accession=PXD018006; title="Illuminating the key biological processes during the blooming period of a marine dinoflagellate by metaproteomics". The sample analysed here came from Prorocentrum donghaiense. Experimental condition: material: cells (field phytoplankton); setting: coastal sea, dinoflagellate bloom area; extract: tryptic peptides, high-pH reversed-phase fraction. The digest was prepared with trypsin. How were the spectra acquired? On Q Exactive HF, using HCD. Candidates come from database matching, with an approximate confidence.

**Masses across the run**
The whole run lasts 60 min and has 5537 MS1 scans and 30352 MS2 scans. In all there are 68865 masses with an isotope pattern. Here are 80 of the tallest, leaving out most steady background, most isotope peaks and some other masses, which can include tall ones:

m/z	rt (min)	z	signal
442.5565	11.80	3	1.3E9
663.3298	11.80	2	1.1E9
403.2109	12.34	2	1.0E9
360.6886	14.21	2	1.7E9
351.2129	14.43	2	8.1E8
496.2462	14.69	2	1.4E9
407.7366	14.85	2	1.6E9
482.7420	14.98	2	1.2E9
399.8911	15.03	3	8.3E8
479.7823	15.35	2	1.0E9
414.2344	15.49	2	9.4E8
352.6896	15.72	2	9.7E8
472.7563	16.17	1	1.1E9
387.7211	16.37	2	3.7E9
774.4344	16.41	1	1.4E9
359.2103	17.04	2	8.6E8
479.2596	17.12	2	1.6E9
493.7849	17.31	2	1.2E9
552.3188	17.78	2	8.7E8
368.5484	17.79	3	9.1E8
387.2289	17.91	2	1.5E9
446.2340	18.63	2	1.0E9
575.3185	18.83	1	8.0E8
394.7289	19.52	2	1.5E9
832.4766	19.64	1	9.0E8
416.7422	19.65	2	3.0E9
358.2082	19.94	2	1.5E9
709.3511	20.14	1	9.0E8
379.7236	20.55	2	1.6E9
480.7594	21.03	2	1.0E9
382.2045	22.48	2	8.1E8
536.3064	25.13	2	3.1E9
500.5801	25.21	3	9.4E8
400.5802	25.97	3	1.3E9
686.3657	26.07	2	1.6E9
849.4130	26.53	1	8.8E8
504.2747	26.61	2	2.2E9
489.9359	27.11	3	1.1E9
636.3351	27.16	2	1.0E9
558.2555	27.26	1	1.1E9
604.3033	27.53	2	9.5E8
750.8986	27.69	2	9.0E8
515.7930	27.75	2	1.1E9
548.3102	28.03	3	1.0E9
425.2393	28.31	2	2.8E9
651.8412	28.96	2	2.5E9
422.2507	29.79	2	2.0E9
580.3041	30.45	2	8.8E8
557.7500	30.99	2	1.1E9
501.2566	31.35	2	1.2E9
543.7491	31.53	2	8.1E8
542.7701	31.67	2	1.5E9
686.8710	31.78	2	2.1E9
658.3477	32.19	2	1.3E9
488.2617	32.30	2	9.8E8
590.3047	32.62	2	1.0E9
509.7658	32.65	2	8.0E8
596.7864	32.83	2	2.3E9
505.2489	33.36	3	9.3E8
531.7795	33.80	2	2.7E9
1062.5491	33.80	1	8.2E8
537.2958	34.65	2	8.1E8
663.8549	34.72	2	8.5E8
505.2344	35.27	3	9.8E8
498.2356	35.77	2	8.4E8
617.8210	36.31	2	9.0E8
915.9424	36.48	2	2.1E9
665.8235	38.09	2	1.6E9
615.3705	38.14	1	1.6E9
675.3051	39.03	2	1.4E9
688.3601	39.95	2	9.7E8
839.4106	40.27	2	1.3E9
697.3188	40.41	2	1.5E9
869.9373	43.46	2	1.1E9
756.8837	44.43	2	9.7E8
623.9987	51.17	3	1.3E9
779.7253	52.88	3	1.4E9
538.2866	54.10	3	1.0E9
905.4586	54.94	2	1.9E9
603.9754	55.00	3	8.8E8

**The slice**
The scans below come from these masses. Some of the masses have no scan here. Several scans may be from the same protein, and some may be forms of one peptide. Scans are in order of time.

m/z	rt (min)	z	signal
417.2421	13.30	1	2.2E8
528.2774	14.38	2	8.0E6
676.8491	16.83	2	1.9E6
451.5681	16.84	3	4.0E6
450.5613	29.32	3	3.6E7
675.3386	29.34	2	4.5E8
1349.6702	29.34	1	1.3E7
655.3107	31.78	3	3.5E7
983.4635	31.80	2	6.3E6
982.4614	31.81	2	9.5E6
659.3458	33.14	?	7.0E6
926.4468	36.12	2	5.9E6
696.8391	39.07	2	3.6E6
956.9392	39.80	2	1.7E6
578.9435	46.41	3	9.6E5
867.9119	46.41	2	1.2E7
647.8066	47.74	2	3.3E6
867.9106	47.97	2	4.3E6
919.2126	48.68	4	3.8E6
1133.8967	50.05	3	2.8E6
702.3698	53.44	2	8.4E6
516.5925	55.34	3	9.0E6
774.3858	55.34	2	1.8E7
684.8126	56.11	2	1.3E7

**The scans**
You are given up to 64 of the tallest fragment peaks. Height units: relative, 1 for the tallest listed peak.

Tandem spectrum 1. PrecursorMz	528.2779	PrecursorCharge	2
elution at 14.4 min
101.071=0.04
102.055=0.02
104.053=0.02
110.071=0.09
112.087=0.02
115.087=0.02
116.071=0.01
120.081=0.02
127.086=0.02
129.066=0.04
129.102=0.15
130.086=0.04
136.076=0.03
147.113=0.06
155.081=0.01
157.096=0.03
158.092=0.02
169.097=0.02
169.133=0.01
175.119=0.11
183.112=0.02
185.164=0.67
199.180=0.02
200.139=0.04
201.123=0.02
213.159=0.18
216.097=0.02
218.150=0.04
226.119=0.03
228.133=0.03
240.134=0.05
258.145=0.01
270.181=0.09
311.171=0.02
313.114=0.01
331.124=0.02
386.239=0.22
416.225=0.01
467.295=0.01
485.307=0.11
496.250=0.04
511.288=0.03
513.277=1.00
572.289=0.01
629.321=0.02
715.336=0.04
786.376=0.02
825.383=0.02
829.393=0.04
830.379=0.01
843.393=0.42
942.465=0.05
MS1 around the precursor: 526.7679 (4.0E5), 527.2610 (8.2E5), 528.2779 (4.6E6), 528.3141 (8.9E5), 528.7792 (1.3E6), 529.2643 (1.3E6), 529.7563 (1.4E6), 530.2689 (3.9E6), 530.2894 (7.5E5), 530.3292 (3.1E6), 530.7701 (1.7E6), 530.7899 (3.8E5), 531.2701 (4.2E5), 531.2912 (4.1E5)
Assignment: IVGASDPGPSR (99%)
From: Transmembrane protein 163 (PCOR1329_LOCUS30373, A0ABN9SKP0, Prorocentrum cordatum)
Assigned peaks: internal GA-CO = 101.071, imm R-NH3 = 112.087, internal PG-CO = 127.086, internal GA = 129.066, internal VG-CO = 129.102, internal PG = 155.081, internal VG = 157.096, y1-NH3 = 158.092, y1 = 175.119, a2 = 185.164, b2 = 213.159, internal GAS = 216.097, internal VGA = 228.133, b3 = 270.181, internal GASD = 331.124, y4 = 416.225, y5-NH3 = 496.250, y5 = 513.277, y7 = 715.336, y8 = 786.376, y9-H2O = 825.383, y9 = 843.393, y10 = 942.465

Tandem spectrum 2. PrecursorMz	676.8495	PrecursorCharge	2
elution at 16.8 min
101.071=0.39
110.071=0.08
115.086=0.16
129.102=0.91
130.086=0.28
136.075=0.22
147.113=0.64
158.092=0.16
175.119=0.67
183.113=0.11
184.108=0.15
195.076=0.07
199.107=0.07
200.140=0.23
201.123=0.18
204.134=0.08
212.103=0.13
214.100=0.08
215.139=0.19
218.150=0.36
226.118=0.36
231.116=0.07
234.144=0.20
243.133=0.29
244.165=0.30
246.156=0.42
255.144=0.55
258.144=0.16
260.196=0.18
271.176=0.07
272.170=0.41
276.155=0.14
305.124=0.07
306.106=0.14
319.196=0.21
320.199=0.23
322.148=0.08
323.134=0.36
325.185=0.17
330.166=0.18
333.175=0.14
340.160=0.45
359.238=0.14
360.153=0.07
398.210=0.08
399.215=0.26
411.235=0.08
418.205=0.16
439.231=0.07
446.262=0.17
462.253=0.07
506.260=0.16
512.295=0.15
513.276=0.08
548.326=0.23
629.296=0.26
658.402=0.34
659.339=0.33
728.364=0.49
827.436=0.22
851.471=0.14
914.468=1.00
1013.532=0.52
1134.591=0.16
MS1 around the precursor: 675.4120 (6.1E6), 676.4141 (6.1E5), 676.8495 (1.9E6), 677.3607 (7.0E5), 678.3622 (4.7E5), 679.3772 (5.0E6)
Assignment: NPQVSVVTEHSR (99%)
From: Large ribosomal subunit protein mL43 (PCOR1329_LOCUS70157, A0ABN9WSF2, Prorocentrum cordatum)
Assigned peaks: imm Q = 101.071, imm H = 110.071, y1-NH3 = 158.092, y1 = 175.119, a2 = 184.108, b2-NH3 = 195.076, b2 = 212.103, b3-H2O = 322.148, b3-NH3 = 323.134, internal PQV = 325.185, internal VTE = 330.166, b3 = 340.160, y3 = 399.215, a4 = 411.235, b4 = 439.231, y5 = 629.296, y6 = 728.364, y7 = 827.436, y8 = 914.468, y9 = 1013.532

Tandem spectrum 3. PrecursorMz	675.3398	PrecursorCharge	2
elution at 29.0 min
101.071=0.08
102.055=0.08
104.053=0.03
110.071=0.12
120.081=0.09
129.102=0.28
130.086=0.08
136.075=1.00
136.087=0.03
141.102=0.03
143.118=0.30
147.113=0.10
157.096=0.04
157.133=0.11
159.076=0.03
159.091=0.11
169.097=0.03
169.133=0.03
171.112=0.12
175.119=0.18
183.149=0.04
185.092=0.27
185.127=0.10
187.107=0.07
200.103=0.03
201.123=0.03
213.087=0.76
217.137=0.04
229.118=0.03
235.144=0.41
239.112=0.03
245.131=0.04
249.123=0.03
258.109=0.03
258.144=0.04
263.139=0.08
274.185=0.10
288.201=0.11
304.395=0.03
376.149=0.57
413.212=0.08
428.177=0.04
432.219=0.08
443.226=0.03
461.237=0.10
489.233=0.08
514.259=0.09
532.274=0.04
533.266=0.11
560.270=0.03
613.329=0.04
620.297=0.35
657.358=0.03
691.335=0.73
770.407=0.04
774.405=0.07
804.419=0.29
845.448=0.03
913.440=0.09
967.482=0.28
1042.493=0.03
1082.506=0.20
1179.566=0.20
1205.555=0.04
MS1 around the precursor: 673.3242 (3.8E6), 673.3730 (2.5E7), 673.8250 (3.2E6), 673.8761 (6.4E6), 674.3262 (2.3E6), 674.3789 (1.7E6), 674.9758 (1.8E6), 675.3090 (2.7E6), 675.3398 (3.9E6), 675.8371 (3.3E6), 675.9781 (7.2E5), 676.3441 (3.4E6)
Assignment: AVPDYLASTGAER (99%)
From: ATPTG10-like domain-containing protein (PCOR1329_LOCUS69107, A0ABN9WNQ5, Prorocentrum cordatum)
Assigned peaks: imm E = 102.055, imm Y = 136.075, a2 = 143.118, internal LA-CO = 157.133, internal AS = 159.076, b2 = 171.112, y1 = 175.119, internal PD-CO = 185.092, internal LA = 185.127, internal PD = 213.087, internal GAE = 258.109, internal PDY = 376.149, y4 = 432.219, internal PDYL = 489.233, y5 = 533.266, internal PDYLA = 560.270, y6 = 620.297, y7 = 691.335, y8 = 804.419, y9 = 967.482, y10 = 1082.506, y11 = 1179.566

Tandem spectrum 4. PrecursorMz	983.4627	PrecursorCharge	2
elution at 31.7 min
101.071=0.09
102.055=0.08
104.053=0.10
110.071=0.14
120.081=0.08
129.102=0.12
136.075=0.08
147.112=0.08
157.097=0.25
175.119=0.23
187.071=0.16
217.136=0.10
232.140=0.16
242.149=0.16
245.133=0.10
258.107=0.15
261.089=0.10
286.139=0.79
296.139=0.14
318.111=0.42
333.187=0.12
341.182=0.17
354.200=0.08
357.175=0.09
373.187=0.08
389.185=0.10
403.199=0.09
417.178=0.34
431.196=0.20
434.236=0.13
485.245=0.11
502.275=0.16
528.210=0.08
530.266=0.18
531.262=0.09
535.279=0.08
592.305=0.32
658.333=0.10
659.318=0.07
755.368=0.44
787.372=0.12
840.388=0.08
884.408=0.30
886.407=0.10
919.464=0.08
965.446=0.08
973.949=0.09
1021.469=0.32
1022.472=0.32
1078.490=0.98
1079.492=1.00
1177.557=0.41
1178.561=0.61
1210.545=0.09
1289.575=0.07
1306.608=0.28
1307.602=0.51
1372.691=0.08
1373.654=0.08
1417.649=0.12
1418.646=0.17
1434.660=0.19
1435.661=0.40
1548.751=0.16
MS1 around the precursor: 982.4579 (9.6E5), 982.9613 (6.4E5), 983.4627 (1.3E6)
Assignment: VGEMLQ[Deamidated]EVGHEYGTTTGR as its M+1 isotope (50%); VGEMLQEVGHEYGTTTGR as its M+2 isotope (35%)
Either deamidation, or the instrument picked a heavier isotope.
From: Adenylosuccinate synthetase (PCOR1329_LOCUS75321, A0ABN9XFA3, Prorocentrum cordatum)
Assigned peaks under the best match: imm E = 102.055, imm M = 104.053, imm H = 110.071, a2 = 129.102, imm Y = 136.075, b2 = 157.097, y1 = 175.119, internal GE = 187.071, internal ML-CO = 217.136, y2 = 232.140, internal ML = 245.133, internal EM = 261.089, b3 = 286.139, internal GEM = 318.111, y3 = 333.187, a4 = 389.185, b4 = 417.178, internal GEML = 431.196, y4 = 434.236, b5 = 530.266, y5 = 535.279, y6 = 592.305, y7 = 755.368, y15++ = 840.388, y8 = 884.408, precursor-H2O++ = 973.949, y9 = 1021.469, y9 13C = 1022.472, y10 = 1078.490, y10 13C = 1079.492, y11 = 1177.557, y11 13C = 1178.561, b11 = 1210.545, y12-NH3 = 1289.575, y12 = 1306.608, y12 13C = 1307.602, y13-H2O = 1417.649, y13-H2O 13C = 1418.646, y13 = 1435.661

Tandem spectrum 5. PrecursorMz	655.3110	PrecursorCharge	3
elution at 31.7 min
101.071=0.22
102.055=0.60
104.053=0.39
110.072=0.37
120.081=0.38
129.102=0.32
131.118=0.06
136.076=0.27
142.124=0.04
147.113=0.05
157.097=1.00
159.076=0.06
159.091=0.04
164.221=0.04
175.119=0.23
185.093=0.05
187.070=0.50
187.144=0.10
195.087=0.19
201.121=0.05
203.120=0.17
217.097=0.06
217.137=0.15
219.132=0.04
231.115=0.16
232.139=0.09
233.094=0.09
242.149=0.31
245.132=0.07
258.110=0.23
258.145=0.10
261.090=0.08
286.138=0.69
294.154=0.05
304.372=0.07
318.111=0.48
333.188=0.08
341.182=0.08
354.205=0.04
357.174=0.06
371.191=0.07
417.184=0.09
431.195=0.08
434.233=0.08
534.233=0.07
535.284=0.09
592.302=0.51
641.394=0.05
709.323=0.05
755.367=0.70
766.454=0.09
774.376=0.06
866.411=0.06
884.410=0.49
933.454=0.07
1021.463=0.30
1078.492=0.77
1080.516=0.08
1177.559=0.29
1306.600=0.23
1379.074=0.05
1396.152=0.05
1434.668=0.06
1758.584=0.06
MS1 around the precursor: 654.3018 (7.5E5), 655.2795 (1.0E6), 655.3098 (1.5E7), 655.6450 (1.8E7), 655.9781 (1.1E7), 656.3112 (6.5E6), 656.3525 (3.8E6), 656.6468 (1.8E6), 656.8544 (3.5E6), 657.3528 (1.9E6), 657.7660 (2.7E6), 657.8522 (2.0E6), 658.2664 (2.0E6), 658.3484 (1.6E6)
Assignment: VGEMLQEVGHEYGTTTGR (99%)
From: Adenylosuccinate synthetase (PCOR1329_LOCUS75321, A0ABN9XFA3, Prorocentrum cordatum)
Assigned peaks: imm Q = 101.071, imm E = 102.055, imm M = 104.053, imm H = 110.072, a2 = 129.102, imm Y = 136.076, b2 = 157.097, internal GT = 159.076, y1 = 175.119, internal GE = 187.070, internal GH = 195.087, internal ML-CO = 217.137, y2 = 232.139, internal EM-CO = 233.094, internal LQ = 242.149, internal ML = 245.132, internal QE = 258.110, a3 = 258.145, internal EM = 261.090, b3 = 286.138, internal VGH = 294.154, internal GEM = 318.111, y3 = 333.188, internal QEV = 357.174, internal LQE = 371.191, b4 = 417.184, internal GEML = 431.195, y4 = 434.233, y5 = 535.284, y6 = 592.302, y13-NH3++ = 709.323, y7 = 755.367, y14++ = 774.376, y8-H2O = 866.411, y8 = 884.410, y9 = 1021.463, y10 = 1078.492, b10 = 1080.516, y11 = 1177.559, y12 = 1306.600, y13 = 1434.668

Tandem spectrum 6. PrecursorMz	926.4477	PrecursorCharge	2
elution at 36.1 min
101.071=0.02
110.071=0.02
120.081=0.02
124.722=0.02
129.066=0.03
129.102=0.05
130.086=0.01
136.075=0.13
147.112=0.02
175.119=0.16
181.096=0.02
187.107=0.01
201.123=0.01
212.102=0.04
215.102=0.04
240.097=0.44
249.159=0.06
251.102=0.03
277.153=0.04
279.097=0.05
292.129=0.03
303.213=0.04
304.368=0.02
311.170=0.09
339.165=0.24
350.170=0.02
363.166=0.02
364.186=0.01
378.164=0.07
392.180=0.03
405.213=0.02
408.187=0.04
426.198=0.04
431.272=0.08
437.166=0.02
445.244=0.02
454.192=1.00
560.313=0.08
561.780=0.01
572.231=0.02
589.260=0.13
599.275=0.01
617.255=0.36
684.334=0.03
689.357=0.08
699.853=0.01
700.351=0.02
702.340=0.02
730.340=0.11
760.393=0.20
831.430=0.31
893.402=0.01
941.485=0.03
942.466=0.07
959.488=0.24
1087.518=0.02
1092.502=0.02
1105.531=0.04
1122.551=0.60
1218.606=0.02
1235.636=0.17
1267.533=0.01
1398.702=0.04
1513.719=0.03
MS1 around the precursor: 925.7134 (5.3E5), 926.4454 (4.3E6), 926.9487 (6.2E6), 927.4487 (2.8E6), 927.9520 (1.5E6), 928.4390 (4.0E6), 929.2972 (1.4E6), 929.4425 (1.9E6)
Assignment: [Gln->pyro-Glu]-QQVDYIYQAAEEQKR (99%)
From: Uncharacterized protein (PCOR1329_LOCUS57163, A0ABN9VEM9, Prorocentrum cordatum)
Assigned peaks: imm Q = 101.071, imm Y = 136.075, y1 = 175.119, internal VD-CO = 187.107, a2 = 212.102, internal VD = 215.102, b2 = 240.097, internal YI-CO = 249.159, internal DY-CO = 251.102, internal YI = 277.153, internal DY = 279.097, internal YQ = 292.129, y2 = 303.213, a3 = 311.170, b3 = 339.165, internal YQA = 363.166, internal VDY = 378.164, internal DYI = 392.180, internal IYQ = 405.213, a4 = 426.198, y3 = 431.272, b4-NH3 = 437.166, b4 = 454.192, y4 = 560.313, y9++ = 561.780, a5 = 589.260, b5 = 617.255, y5 = 689.357, y11++ = 699.853, y11++ 13C = 700.351, a6 = 702.340, b6 = 730.340, y6 = 760.393, y7 = 831.430, b7 = 893.402, y8-H2O = 941.485, y8-NH3 = 942.466, y8 = 959.488, b9 = 1092.502, y9-NH3 = 1105.531, y9 = 1122.551, y10-NH3 = 1218.606, y10 = 1235.636, y11 = 1398.702, y12 = 1513.719

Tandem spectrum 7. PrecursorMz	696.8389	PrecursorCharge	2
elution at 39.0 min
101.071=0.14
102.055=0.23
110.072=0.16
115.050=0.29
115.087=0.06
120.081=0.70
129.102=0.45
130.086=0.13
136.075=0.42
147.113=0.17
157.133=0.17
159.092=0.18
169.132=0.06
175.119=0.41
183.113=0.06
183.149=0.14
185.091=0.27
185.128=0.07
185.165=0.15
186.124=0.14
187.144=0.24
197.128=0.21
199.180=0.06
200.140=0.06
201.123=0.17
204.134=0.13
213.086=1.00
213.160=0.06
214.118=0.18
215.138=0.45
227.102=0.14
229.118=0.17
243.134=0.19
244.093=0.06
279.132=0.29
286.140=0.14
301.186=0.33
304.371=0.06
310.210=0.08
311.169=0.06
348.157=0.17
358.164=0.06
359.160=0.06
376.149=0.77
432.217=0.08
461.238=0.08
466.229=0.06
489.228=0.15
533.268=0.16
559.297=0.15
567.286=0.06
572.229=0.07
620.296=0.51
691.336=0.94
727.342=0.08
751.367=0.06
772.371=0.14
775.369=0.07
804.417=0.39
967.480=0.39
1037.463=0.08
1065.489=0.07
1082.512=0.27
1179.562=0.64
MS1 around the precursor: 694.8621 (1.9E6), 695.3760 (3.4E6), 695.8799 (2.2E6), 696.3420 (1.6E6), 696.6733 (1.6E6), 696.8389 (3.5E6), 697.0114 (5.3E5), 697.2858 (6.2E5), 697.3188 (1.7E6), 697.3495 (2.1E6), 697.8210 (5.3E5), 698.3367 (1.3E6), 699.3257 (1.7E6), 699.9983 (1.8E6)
Against scan 3, this peptide measures about 43.00 Da heavier. Recurring here: that scan's y4, y5, y6, y7, y8, y9, y10 and y11.
Assignment: [Carbamyl]-AVPDYLASTGAER (85%)
From: ATPTG10-like domain-containing protein (PCOR1329_LOCUS69107, A0ABN9WNQ5, Prorocentrum cordatum)
Assigned peaks: imm E = 102.055, b1 = 115.050, imm Y = 136.075, y1 = 175.119, a2 = 186.124, b2 = 214.118, b3 = 311.169, internal PDY = 376.149, y4 = 432.217, y5 = 533.268, y6 = 620.296, y7 = 691.336, y8 = 804.417, y9 = 967.480, y10-NH3 = 1065.489, y10 = 1082.512, y11 = 1179.562

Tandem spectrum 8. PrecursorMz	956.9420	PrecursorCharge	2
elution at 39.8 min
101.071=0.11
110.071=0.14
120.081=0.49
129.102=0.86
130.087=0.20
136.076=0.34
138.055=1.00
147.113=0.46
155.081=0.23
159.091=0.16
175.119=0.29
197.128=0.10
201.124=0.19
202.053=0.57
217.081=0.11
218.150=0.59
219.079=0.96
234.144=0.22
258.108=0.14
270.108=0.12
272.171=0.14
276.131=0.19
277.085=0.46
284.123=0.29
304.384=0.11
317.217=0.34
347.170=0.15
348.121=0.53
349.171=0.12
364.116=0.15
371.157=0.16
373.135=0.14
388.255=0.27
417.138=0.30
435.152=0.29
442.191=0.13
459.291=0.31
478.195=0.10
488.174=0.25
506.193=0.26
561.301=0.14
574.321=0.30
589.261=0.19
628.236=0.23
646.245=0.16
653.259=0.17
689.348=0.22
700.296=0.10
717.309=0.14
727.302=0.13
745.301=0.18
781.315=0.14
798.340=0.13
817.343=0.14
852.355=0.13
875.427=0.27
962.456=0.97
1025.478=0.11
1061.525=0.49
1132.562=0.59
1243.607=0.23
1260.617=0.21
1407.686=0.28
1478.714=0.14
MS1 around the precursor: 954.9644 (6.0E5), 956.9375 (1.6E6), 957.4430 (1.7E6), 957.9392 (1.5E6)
Assignment: AM[Oxidation]ESAFQAVSWDDAAVAK (99%)
From: ATPTG10-like domain-containing protein (PCOR1329_LOCUS69107, A0ABN9WNQ5, Prorocentrum cordatum)
Assigned peaks: imm Q = 101.071, imm F = 120.081, y1-H2O = 129.102, y1-NH3 = 130.087, y1 = 147.113, b2-CH4SO = 155.081, imm W = 159.091, y2-NH3 = 201.124, internal ES = 217.081, y2 = 218.150, b2 = 219.079, internal DAA = 258.108, internal FQ = 276.131, internal M[Oxidation]E = 277.085, b3-CH4SO = 284.123, y3 = 317.217, internal AFQ = 347.170, b3 = 348.121, internal M[Oxidation]ES = 364.116, b4-CH4SO = 371.157, internal DDAA = 373.135, y4 = 388.255, b4-H2O = 417.138, b4 = 435.152, b5-CH4SO = 442.191, y5 = 459.291, a5 = 478.195, b5-H2O = 488.174, b5 = 506.193, y6 = 574.321, b6-CH4SO = 589.261, b6 = 653.259, y7 = 689.348, b7 = 781.315, b8 = 852.355, y8 = 875.427, y9 = 962.456, y10 = 1061.525, y11 = 1132.562, y12-NH3 = 1243.607, y12 = 1260.617, y13 = 1407.686, y14 = 1478.714

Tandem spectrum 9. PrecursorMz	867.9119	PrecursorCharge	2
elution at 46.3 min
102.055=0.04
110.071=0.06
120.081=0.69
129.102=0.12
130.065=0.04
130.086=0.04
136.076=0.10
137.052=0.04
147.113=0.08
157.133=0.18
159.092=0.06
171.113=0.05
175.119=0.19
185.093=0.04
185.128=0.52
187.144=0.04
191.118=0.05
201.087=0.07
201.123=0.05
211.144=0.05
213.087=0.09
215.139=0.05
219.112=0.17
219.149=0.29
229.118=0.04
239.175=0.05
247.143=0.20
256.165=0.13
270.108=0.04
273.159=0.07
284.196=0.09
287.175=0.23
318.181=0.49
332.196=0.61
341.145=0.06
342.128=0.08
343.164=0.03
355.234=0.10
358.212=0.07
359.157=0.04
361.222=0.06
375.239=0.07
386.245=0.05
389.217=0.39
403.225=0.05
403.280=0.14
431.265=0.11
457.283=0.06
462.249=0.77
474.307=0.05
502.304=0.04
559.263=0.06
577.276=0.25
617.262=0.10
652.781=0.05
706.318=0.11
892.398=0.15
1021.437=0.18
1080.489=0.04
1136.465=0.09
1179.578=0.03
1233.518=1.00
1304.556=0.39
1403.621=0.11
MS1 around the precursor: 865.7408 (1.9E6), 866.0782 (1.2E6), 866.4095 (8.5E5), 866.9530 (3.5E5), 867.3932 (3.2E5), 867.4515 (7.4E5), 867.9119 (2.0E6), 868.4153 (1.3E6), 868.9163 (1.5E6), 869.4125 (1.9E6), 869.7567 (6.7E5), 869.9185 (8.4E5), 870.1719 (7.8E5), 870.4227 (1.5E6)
Assignment: IAFVAPDEWEN[Deamidated]GMVR (99%)
From: histidine--tRNA ligase (PCOR1329_LOCUS71462, A0ABN9X0T0, Prorocentrum cordatum)
Assigned peaks: imm E = 102.055, imm F = 120.081, a2 = 157.133, imm W = 159.092, internal VA = 171.113, y1 = 175.119, internal PD-CO = 185.093, b2 = 185.128, internal AF-CO = 191.118, internal PD = 213.087, internal AF = 219.112, internal FV-CO = 219.149, internal FV = 247.143, internal AFV = 318.181, b3 = 332.196, internal PDE = 342.128, internal AFVA = 389.217, b4 = 431.265, y4 = 462.249, a5 = 474.307, b5 = 502.304, y5 = 577.276, y10++ = 617.262, y11++ = 652.781, y6 = 706.318, y7 = 892.398, y8 = 1021.437, y9 = 1136.465, y10 = 1233.518, y11 = 1304.556, y12 = 1403.621

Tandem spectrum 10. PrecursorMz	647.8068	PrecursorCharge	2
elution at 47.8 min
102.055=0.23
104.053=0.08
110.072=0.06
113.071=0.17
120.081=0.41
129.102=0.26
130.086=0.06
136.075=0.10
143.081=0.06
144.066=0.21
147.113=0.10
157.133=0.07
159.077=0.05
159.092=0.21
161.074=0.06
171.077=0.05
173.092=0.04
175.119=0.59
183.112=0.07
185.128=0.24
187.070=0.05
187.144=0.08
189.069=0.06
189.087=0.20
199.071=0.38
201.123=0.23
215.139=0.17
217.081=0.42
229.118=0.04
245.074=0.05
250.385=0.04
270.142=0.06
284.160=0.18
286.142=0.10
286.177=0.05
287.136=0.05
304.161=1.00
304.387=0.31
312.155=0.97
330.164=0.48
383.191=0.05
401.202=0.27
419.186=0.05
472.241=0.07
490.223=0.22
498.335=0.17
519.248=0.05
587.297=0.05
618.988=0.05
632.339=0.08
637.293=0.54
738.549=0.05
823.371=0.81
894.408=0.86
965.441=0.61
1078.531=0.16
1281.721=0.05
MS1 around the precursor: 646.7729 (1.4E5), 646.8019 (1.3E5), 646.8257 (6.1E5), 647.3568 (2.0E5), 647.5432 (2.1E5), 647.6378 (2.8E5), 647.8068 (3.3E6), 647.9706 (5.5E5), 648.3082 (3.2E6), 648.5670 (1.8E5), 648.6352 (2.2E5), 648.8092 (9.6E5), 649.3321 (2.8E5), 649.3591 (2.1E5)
Assignment: DTLAAWFADER (99%)
From: HECT-type E3 ubiquitin transferase (PCOR1329_LOCUS37485, A0ABN9TD36, Prorocentrum cordatum)
Assigned peaks: imm E = 102.055, imm F = 120.081, internal AA = 143.081, internal LA-CO = 157.133, internal AD-CO = 159.077, imm W = 159.092, y1 = 175.119, internal LA = 185.128, internal AD = 187.070, internal TL-CO = 187.144, a2 = 189.087, b2-H2O = 199.071, internal TL = 215.139, b2 = 217.081, internal DE = 245.074, internal TLA = 286.177, y2-NH3 = 287.136, y2 = 304.161, b3-H2O = 312.155, b3 = 330.164, b4-H2O = 383.191, b4 = 401.202, y3 = 419.186, b5 = 472.241, y4 = 490.223, y5 = 637.293, y6 = 823.371, y7 = 894.408, y8 = 965.441, y9 = 1078.531

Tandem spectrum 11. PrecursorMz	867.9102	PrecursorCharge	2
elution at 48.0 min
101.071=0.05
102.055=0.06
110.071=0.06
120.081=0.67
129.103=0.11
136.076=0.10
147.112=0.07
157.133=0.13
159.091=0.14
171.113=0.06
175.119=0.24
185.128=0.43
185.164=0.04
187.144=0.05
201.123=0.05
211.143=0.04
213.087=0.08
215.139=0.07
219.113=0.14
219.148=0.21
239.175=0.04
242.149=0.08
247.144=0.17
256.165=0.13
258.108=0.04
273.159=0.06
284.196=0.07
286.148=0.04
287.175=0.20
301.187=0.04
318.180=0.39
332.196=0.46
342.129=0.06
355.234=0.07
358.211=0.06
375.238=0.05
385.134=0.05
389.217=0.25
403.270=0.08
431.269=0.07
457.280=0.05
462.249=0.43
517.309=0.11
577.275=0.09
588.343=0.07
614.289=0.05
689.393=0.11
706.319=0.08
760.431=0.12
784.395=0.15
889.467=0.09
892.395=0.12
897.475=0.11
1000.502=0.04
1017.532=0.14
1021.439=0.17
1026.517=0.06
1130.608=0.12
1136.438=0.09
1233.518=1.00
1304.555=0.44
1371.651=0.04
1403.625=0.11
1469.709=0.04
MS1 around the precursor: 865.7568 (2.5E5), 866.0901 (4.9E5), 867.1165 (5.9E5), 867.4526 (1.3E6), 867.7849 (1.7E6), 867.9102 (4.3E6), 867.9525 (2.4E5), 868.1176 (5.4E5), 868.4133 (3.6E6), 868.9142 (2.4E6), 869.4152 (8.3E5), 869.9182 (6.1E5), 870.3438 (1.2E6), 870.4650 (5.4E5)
Same precursor as scan 9, but 2 min later. Recurring here: scan 9's y4, y5, y6, y7, y8, y10, y11 and y12.
Assignment: IAFVAPDEWEN[Deamidated]GMVR (99%)
From: histidine--tRNA ligase (PCOR1329_LOCUS71462, A0ABN9X0T0, Prorocentrum cordatum)
Assigned peaks: imm E = 102.055, imm F = 120.081, a2 = 157.133, imm W = 159.091, internal VA = 171.113, y1 = 175.119, b2 = 185.128, internal PD = 213.087, internal AF = 219.113, internal FV-CO = 219.148, internal FV = 247.144, internal AFV = 318.180, b3 = 332.196, internal PDE = 342.129, internal AFVA = 389.217, a4 = 403.270, b4 = 431.269, y4 = 462.249, y5 = 577.275, y6 = 706.319, y7 = 892.395, y8 = 1021.439, y10 = 1233.518, y11 = 1304.555, y12 = 1403.625

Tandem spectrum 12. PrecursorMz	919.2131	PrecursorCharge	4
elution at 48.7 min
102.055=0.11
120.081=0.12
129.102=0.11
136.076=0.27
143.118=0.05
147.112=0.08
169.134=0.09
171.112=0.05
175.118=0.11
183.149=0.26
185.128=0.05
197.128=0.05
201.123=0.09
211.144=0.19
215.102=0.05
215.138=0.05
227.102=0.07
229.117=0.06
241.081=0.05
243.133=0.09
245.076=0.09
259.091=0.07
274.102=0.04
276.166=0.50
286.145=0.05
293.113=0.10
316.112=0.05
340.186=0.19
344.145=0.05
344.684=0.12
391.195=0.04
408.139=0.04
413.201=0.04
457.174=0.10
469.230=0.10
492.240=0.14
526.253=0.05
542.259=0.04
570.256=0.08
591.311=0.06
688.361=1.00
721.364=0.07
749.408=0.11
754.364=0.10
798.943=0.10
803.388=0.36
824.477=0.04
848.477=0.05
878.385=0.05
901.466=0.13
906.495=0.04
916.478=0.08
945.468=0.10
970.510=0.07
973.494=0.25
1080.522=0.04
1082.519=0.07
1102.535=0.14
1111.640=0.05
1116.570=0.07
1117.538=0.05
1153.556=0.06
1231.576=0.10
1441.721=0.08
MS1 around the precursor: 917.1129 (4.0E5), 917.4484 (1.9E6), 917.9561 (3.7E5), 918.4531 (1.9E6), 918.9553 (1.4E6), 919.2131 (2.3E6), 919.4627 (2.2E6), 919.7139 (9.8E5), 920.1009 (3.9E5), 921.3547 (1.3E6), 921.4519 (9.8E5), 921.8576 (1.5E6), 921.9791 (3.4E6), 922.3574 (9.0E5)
Assignment: FKGLHQITSVGSLEVVDEYEPIEEGLDPVTDTR as its M+1 isotope (99%)
From: DNA/RNA-binding protein Alba-like domain-containing protein (PCOR1329_LOCUS14942, A0ABN9QU43, Prorocentrum cordatum)
Assigned peaks: imm E = 102.055, imm F = 120.081, imm Y = 136.076, internal GL-CO = 143.118, internal PV-CO = 169.134, internal GL = 171.112, y1 = 175.118, internal PI-CO = 183.149, internal PV = 197.128, internal SL = 201.123, internal PI = 211.144, internal VD = 215.102, internal IT = 215.138, internal EP = 227.102, internal EV = 229.117, internal EE-H2O = 241.081, internal LE = 243.133, internal DE = 245.076, internal EE = 259.091, b2 = 276.166, internal EY = 293.113, internal EEG = 316.112, internal EPI = 340.186, internal VDE = 344.145, y6++ = 344.684, y3 = 391.195, internal DEY = 408.139, internal DPVT = 413.201, internal EPIE = 469.230, y4 = 492.240, internal PIEEG = 526.253, y5 = 591.311, y6 = 688.361, y13++ = 721.364, b14++ = 749.408, b15++ = 798.943, y7 = 803.388, b7 = 824.477, b16++ = 848.477, y8 = 916.478, b18++ = 970.510, y9 = 973.494, y10 = 1102.535, b10 = 1111.640, b20++ = 1116.570, y11 = 1231.576, y13 = 1441.721

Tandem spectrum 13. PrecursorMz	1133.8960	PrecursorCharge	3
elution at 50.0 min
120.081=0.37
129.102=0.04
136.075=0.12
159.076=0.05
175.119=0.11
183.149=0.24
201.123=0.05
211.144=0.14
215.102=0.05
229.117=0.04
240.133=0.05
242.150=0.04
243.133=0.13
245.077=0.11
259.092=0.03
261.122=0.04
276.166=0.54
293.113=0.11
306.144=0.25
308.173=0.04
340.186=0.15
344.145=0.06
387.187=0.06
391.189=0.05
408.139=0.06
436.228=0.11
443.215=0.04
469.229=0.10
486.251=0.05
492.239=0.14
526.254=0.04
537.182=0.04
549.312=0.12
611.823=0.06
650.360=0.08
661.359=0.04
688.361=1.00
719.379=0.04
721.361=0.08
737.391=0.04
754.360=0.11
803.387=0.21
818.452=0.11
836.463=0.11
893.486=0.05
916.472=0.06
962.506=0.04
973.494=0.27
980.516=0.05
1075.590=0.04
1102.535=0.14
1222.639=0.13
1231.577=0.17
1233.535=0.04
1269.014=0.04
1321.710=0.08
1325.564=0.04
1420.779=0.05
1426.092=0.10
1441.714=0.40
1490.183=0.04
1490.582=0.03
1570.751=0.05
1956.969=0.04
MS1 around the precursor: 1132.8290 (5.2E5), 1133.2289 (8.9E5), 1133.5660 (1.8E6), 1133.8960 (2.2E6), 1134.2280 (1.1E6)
Assignment: GLHQITSVGSLEVVDEYEPIEEGLDPVTDTR as its M+2 isotope (99%)
From: DNA/RNA-binding protein Alba-like domain-containing protein (PCOR1329_LOCUS14942, A0ABN9QU43, Prorocentrum cordatum)
Assigned peaks: imm Y = 136.075, y1 = 175.119, internal PI-CO = 183.149, internal SL = 201.123, internal PI = 211.144, internal VD = 215.102, internal EV = 229.117, internal QI = 242.150, internal LE = 243.133, internal DE = 245.077, internal EE = 259.092, y2 = 276.166, internal EY = 293.113, b3 = 308.173, internal EPI = 340.186, internal VDE = 344.145, internal GSLE = 387.187, y3 = 391.189, internal DEY = 408.139, b4 = 436.228, internal EVVD = 443.215, internal EPIE = 469.229, y4 = 492.239, internal DEYE = 537.182, b5 = 549.312, b12++ = 611.823, b6 = 650.360, b13++ = 661.359, y6 = 688.361, b7-H2O = 719.379, y13++ = 721.361, b7 = 737.391, y7 = 803.387, b8-H2O = 818.452, b8 = 836.463, b9 = 893.486, y8 = 916.472, b10-H2O = 962.506, y9 = 973.494, b10 = 980.516, b11-H2O = 1075.590, y10 = 1102.535, b12 = 1222.639, y11 = 1231.577, b13 = 1321.710, b14 = 1420.779, y13 = 1441.714, y14 = 1570.751

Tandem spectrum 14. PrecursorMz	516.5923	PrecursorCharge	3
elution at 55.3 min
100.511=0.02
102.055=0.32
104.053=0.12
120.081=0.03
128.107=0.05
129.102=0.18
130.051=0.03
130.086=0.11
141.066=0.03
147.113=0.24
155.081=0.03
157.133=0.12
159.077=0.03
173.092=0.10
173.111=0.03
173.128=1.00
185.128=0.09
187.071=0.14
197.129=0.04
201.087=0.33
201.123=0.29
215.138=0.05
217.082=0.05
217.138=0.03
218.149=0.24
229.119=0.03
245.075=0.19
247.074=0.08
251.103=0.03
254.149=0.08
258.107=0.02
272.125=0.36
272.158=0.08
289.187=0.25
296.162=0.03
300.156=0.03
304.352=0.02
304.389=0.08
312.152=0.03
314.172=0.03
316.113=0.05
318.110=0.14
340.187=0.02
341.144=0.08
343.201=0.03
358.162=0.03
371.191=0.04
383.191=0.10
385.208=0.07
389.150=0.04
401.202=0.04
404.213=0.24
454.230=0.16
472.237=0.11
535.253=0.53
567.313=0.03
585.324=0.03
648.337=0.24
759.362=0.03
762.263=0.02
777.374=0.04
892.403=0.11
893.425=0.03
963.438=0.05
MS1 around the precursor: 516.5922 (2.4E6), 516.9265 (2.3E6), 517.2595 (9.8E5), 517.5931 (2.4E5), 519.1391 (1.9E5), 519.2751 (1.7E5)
Assignment: SIAEALADEIMN[Deamidated]AAK (99%)
From: Small ribosomal subunit protein uS7 domain-containing protein (PCOR1329_LOCUS67788, A0ABN9WM38, Prorocentrum cordatum)
Assigned peaks: imm E = 102.055, imm M = 104.053, y1-H2O = 129.102, y1-NH3 = 130.086, y1 = 147.113, internal IA-CO = 157.133, internal AD-CO = 159.077, internal AE-CO = 173.092, a2 = 173.128, internal IA = 185.128, internal AD = 187.071, internal AE = 201.087, b2 = 201.123, internal DE-CO = 217.082, y2 = 218.149, internal DE = 245.075, internal MN[Deamidated] = 247.074, b3-H2O = 254.149, internal N[Deamidated]AA = 258.107, internal AEA = 272.125, b3 = 272.158, y3 = 289.187, internal IAE-H2O = 296.162, internal LAD = 300.156, internal IAE = 314.172, internal ADE = 316.113, internal MN[Deamidated]A = 318.110, internal DEI = 358.162, internal ALAD = 371.191, b4-H2O = 383.191, internal IAEA = 385.208, internal MN[Deamidated]AA = 389.150, b4 = 401.202, y4 = 404.213, b5-H2O = 454.230, b5 = 472.237, y5 = 535.253, b6-H2O = 567.313, b6 = 585.324, y6 = 648.337, y7-H2O = 759.362, y7 = 777.374, y8 = 892.403, y9 = 963.438

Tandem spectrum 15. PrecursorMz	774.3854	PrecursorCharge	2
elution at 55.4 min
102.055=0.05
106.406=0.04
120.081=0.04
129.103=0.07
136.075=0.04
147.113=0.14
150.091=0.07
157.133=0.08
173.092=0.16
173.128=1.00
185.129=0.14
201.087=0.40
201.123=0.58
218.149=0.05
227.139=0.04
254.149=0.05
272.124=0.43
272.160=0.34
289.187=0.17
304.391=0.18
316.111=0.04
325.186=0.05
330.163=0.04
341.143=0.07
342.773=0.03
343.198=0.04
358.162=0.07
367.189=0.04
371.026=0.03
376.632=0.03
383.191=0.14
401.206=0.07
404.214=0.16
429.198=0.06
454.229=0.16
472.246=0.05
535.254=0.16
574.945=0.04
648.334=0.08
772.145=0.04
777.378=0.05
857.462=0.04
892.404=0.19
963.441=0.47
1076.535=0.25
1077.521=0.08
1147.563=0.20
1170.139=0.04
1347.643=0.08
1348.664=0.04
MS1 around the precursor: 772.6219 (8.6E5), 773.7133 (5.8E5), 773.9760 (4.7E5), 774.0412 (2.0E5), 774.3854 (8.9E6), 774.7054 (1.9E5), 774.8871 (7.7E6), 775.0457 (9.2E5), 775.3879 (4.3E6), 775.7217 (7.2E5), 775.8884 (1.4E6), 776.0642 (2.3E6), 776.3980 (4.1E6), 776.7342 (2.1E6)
Same neutral mass as scan 14, in a different charge state and at about the same time. Shared peaks include scan 14's y2, y3, y4, y5, y6, y7, y8 and y9.
Assignment: SIAEALADEIMN[Deamidated]AAK (99%)
From: Small ribosomal subunit protein uS7 domain-containing protein (PCOR1329_LOCUS67788, A0ABN9WM38, Prorocentrum cordatum)
Assigned peaks: imm E = 102.055, y1-H2O = 129.103, y1 = 147.113, internal IA-CO = 157.133, internal AE-CO = 173.092, a2 = 173.128, internal IA = 185.129, internal AE = 201.087, b2 = 201.123, y2 = 218.149, b3-H2O = 254.149, internal AEA = 272.124, b3 = 272.160, y3 = 289.187, internal ADE = 316.111, internal DEI = 358.162, b4-H2O = 383.191, b4 = 401.206, y4 = 404.214, internal LADE = 429.198, b5-H2O = 454.229, y5 = 535.254, y6 = 648.334, y7 = 777.378, y8 = 892.404, y9 = 963.441, y10 = 1076.535, y11 = 1147.563, y13 = 1347.643

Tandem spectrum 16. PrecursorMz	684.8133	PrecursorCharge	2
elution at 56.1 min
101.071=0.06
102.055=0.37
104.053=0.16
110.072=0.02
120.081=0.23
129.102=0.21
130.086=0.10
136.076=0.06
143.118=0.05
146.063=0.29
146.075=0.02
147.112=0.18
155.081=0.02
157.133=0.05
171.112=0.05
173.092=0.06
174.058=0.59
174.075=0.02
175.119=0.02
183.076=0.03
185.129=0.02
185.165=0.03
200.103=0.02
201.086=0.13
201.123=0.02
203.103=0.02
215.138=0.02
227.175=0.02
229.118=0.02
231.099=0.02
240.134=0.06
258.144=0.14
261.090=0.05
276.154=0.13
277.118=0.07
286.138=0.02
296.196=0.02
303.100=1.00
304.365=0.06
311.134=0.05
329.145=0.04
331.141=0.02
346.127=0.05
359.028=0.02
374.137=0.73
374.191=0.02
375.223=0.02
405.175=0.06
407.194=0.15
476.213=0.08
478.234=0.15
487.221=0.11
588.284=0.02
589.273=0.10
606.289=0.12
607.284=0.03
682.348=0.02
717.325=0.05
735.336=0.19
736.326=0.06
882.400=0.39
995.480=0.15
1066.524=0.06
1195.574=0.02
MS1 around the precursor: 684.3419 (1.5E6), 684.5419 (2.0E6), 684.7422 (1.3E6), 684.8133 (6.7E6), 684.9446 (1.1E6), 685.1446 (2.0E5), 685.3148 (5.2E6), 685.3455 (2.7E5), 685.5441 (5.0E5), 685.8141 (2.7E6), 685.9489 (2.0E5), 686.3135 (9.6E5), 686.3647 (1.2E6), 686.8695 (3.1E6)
Assignment: [Acetyl]-MEALFEQAMEK (99%)
From: Pre-rRNA-processing protein TSR2 (PCOR1329_LOCUS69495, A0ABN9WPZ0, Prorocentrum cordatum)
Assigned peaks: imm Q = 101.071, imm E = 102.055, imm M = 104.053, imm F = 120.081, y1-H2O = 129.102, y1-NH3 = 130.086, a1 = 146.063, y1 = 147.112, internal AL-CO = 157.133, internal EA-CO = 173.092, b1 = 174.058, internal EA-H2O = 183.076, internal AL = 185.129, internal QA = 200.103, internal EA = 201.086, y2-H2O = 258.144, internal ME = 261.090, y2 = 276.154, internal FE = 277.118, b2 = 303.100, internal EQA-H2O = 311.134, internal EQA = 329.145, internal QAM = 331.141, b3 = 374.137, internal FEQ = 405.175, y3 = 407.194, internal FEQA = 476.213, y4 = 478.234, b4 = 487.221, y5-H2O = 588.284, y5 = 606.289, y6-H2O = 717.325, y6 = 735.336, y7 = 882.400, y8 = 995.480, y9 = 1066.524, y10 = 1195.574

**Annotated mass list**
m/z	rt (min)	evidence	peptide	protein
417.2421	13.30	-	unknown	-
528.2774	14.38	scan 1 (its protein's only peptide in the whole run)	IVGASDPGPSR	Transmembrane protein 163 (A0ABN9SKP0) (rests on one peptide)
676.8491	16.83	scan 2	NPQVSVVTEHSR	Large ribosomal subunit protein mL43 (A0ABN9WSF2)
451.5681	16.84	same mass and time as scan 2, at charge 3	NPQVSVVTEHSR	Large ribosomal subunit protein mL43 (A0ABN9WSF2)
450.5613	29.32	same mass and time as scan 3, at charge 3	AVPDYLASTGAER	ATPTG10-like domain-containing protein (A0ABN9WNQ5)
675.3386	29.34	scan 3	AVPDYLASTGAER	ATPTG10-like domain-containing protein (A0ABN9WNQ5)
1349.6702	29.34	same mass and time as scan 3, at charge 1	AVPDYLASTGAER	ATPTG10-like domain-containing protein (A0ABN9WNQ5)
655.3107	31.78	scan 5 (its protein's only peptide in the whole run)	VGEMLQEVGHEYGTTTGR	Adenylosuccinate synthetase (A0ABN9XFA3) (rests on one peptide)
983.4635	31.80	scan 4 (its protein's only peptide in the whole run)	VGEMLQ[Deamidated]EVGHEYGTTTGR as its M+1 isotope (uncertain)	Adenylosuccinate synthetase (A0ABN9XFA3) (rests on one peptide)
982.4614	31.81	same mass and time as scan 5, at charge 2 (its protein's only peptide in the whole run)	VGEMLQEVGHEYGTTTGR	Adenylosuccinate synthetase (A0ABN9XFA3) (rests on one peptide)
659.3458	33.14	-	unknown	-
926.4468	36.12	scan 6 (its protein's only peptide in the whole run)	[Gln->pyro-Glu]-QQVDYIYQAAEEQKR	Uncharacterized protein (A0ABN9VEM9) (rests on one peptide)
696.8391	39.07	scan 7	[Carbamyl]-AVPDYLASTGAER	ATPTG10-like domain-containing protein (A0ABN9WNQ5)
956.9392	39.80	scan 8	AM[Oxidation]ESAFQAVSWDDAAVAK	ATPTG10-like domain-containing protein (A0ABN9WNQ5)
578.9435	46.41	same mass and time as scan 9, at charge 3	IAFVAPDEWEN[Deamidated]GMVR	histidine--tRNA ligase (A0ABN9X0T0)
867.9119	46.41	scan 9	IAFVAPDEWEN[Deamidated]GMVR	histidine--tRNA ligase (A0ABN9X0T0)
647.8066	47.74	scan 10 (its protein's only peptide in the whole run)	DTLAAWFADER	HECT-type E3 ubiquitin transferase (A0ABN9TD36) (rests on one peptide)
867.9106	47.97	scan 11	IAFVAPDEWEN[Deamidated]GMVR	histidine--tRNA ligase (A0ABN9X0T0)
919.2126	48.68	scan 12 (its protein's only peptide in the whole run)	FKGLHQITSVGSLEVVDEYEPIEEGLDPVTDTR as its M+1 isotope	DNA/RNA-binding protein Alba-like domain-containing protein (A0ABN9QU43) (rests on one peptide)
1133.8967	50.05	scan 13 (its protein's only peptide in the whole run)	GLHQITSVGSLEVVDEYEPIEEGLDPVTDTR as its M+2 isotope	DNA/RNA-binding protein Alba-like domain-containing protein (A0ABN9QU43) (rests on one peptide)
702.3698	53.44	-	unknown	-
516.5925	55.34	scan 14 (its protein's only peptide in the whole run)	SIAEALADEIMN[Deamidated]AAK	Small ribosomal subunit protein uS7 domain-containing protein (A0ABN9WM38) (rests on one peptide)
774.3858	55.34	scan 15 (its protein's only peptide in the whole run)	SIAEALADEIMN[Deamidated]AAK	Small ribosomal subunit protein uS7 domain-containing protein (A0ABN9WM38) (rests on one peptide)
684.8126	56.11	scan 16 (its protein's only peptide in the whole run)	[Acetyl]-MEALFEQAMEK	Pre-rRNA-processing protein TSR2 (A0ABN9WPZ0) (rests on one peptide)

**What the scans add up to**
- Scans 3, 7 and 8: 2 peptides of ATPTG10-like domain-containing protein (PCOR1329_LOCUS69107, A0ABN9WNQ5, Prorocentrum cordatum). These scans cover residues 37-67 of its 116 residues.
- Scans 12 and 13: 2 peptides of DNA/RNA-binding protein Alba-like domain-containing protein (PCOR1329_LOCUS14942, A0ABN9QU43, Prorocentrum cordatum). These scans cover residues 71-103 of its 362 residues.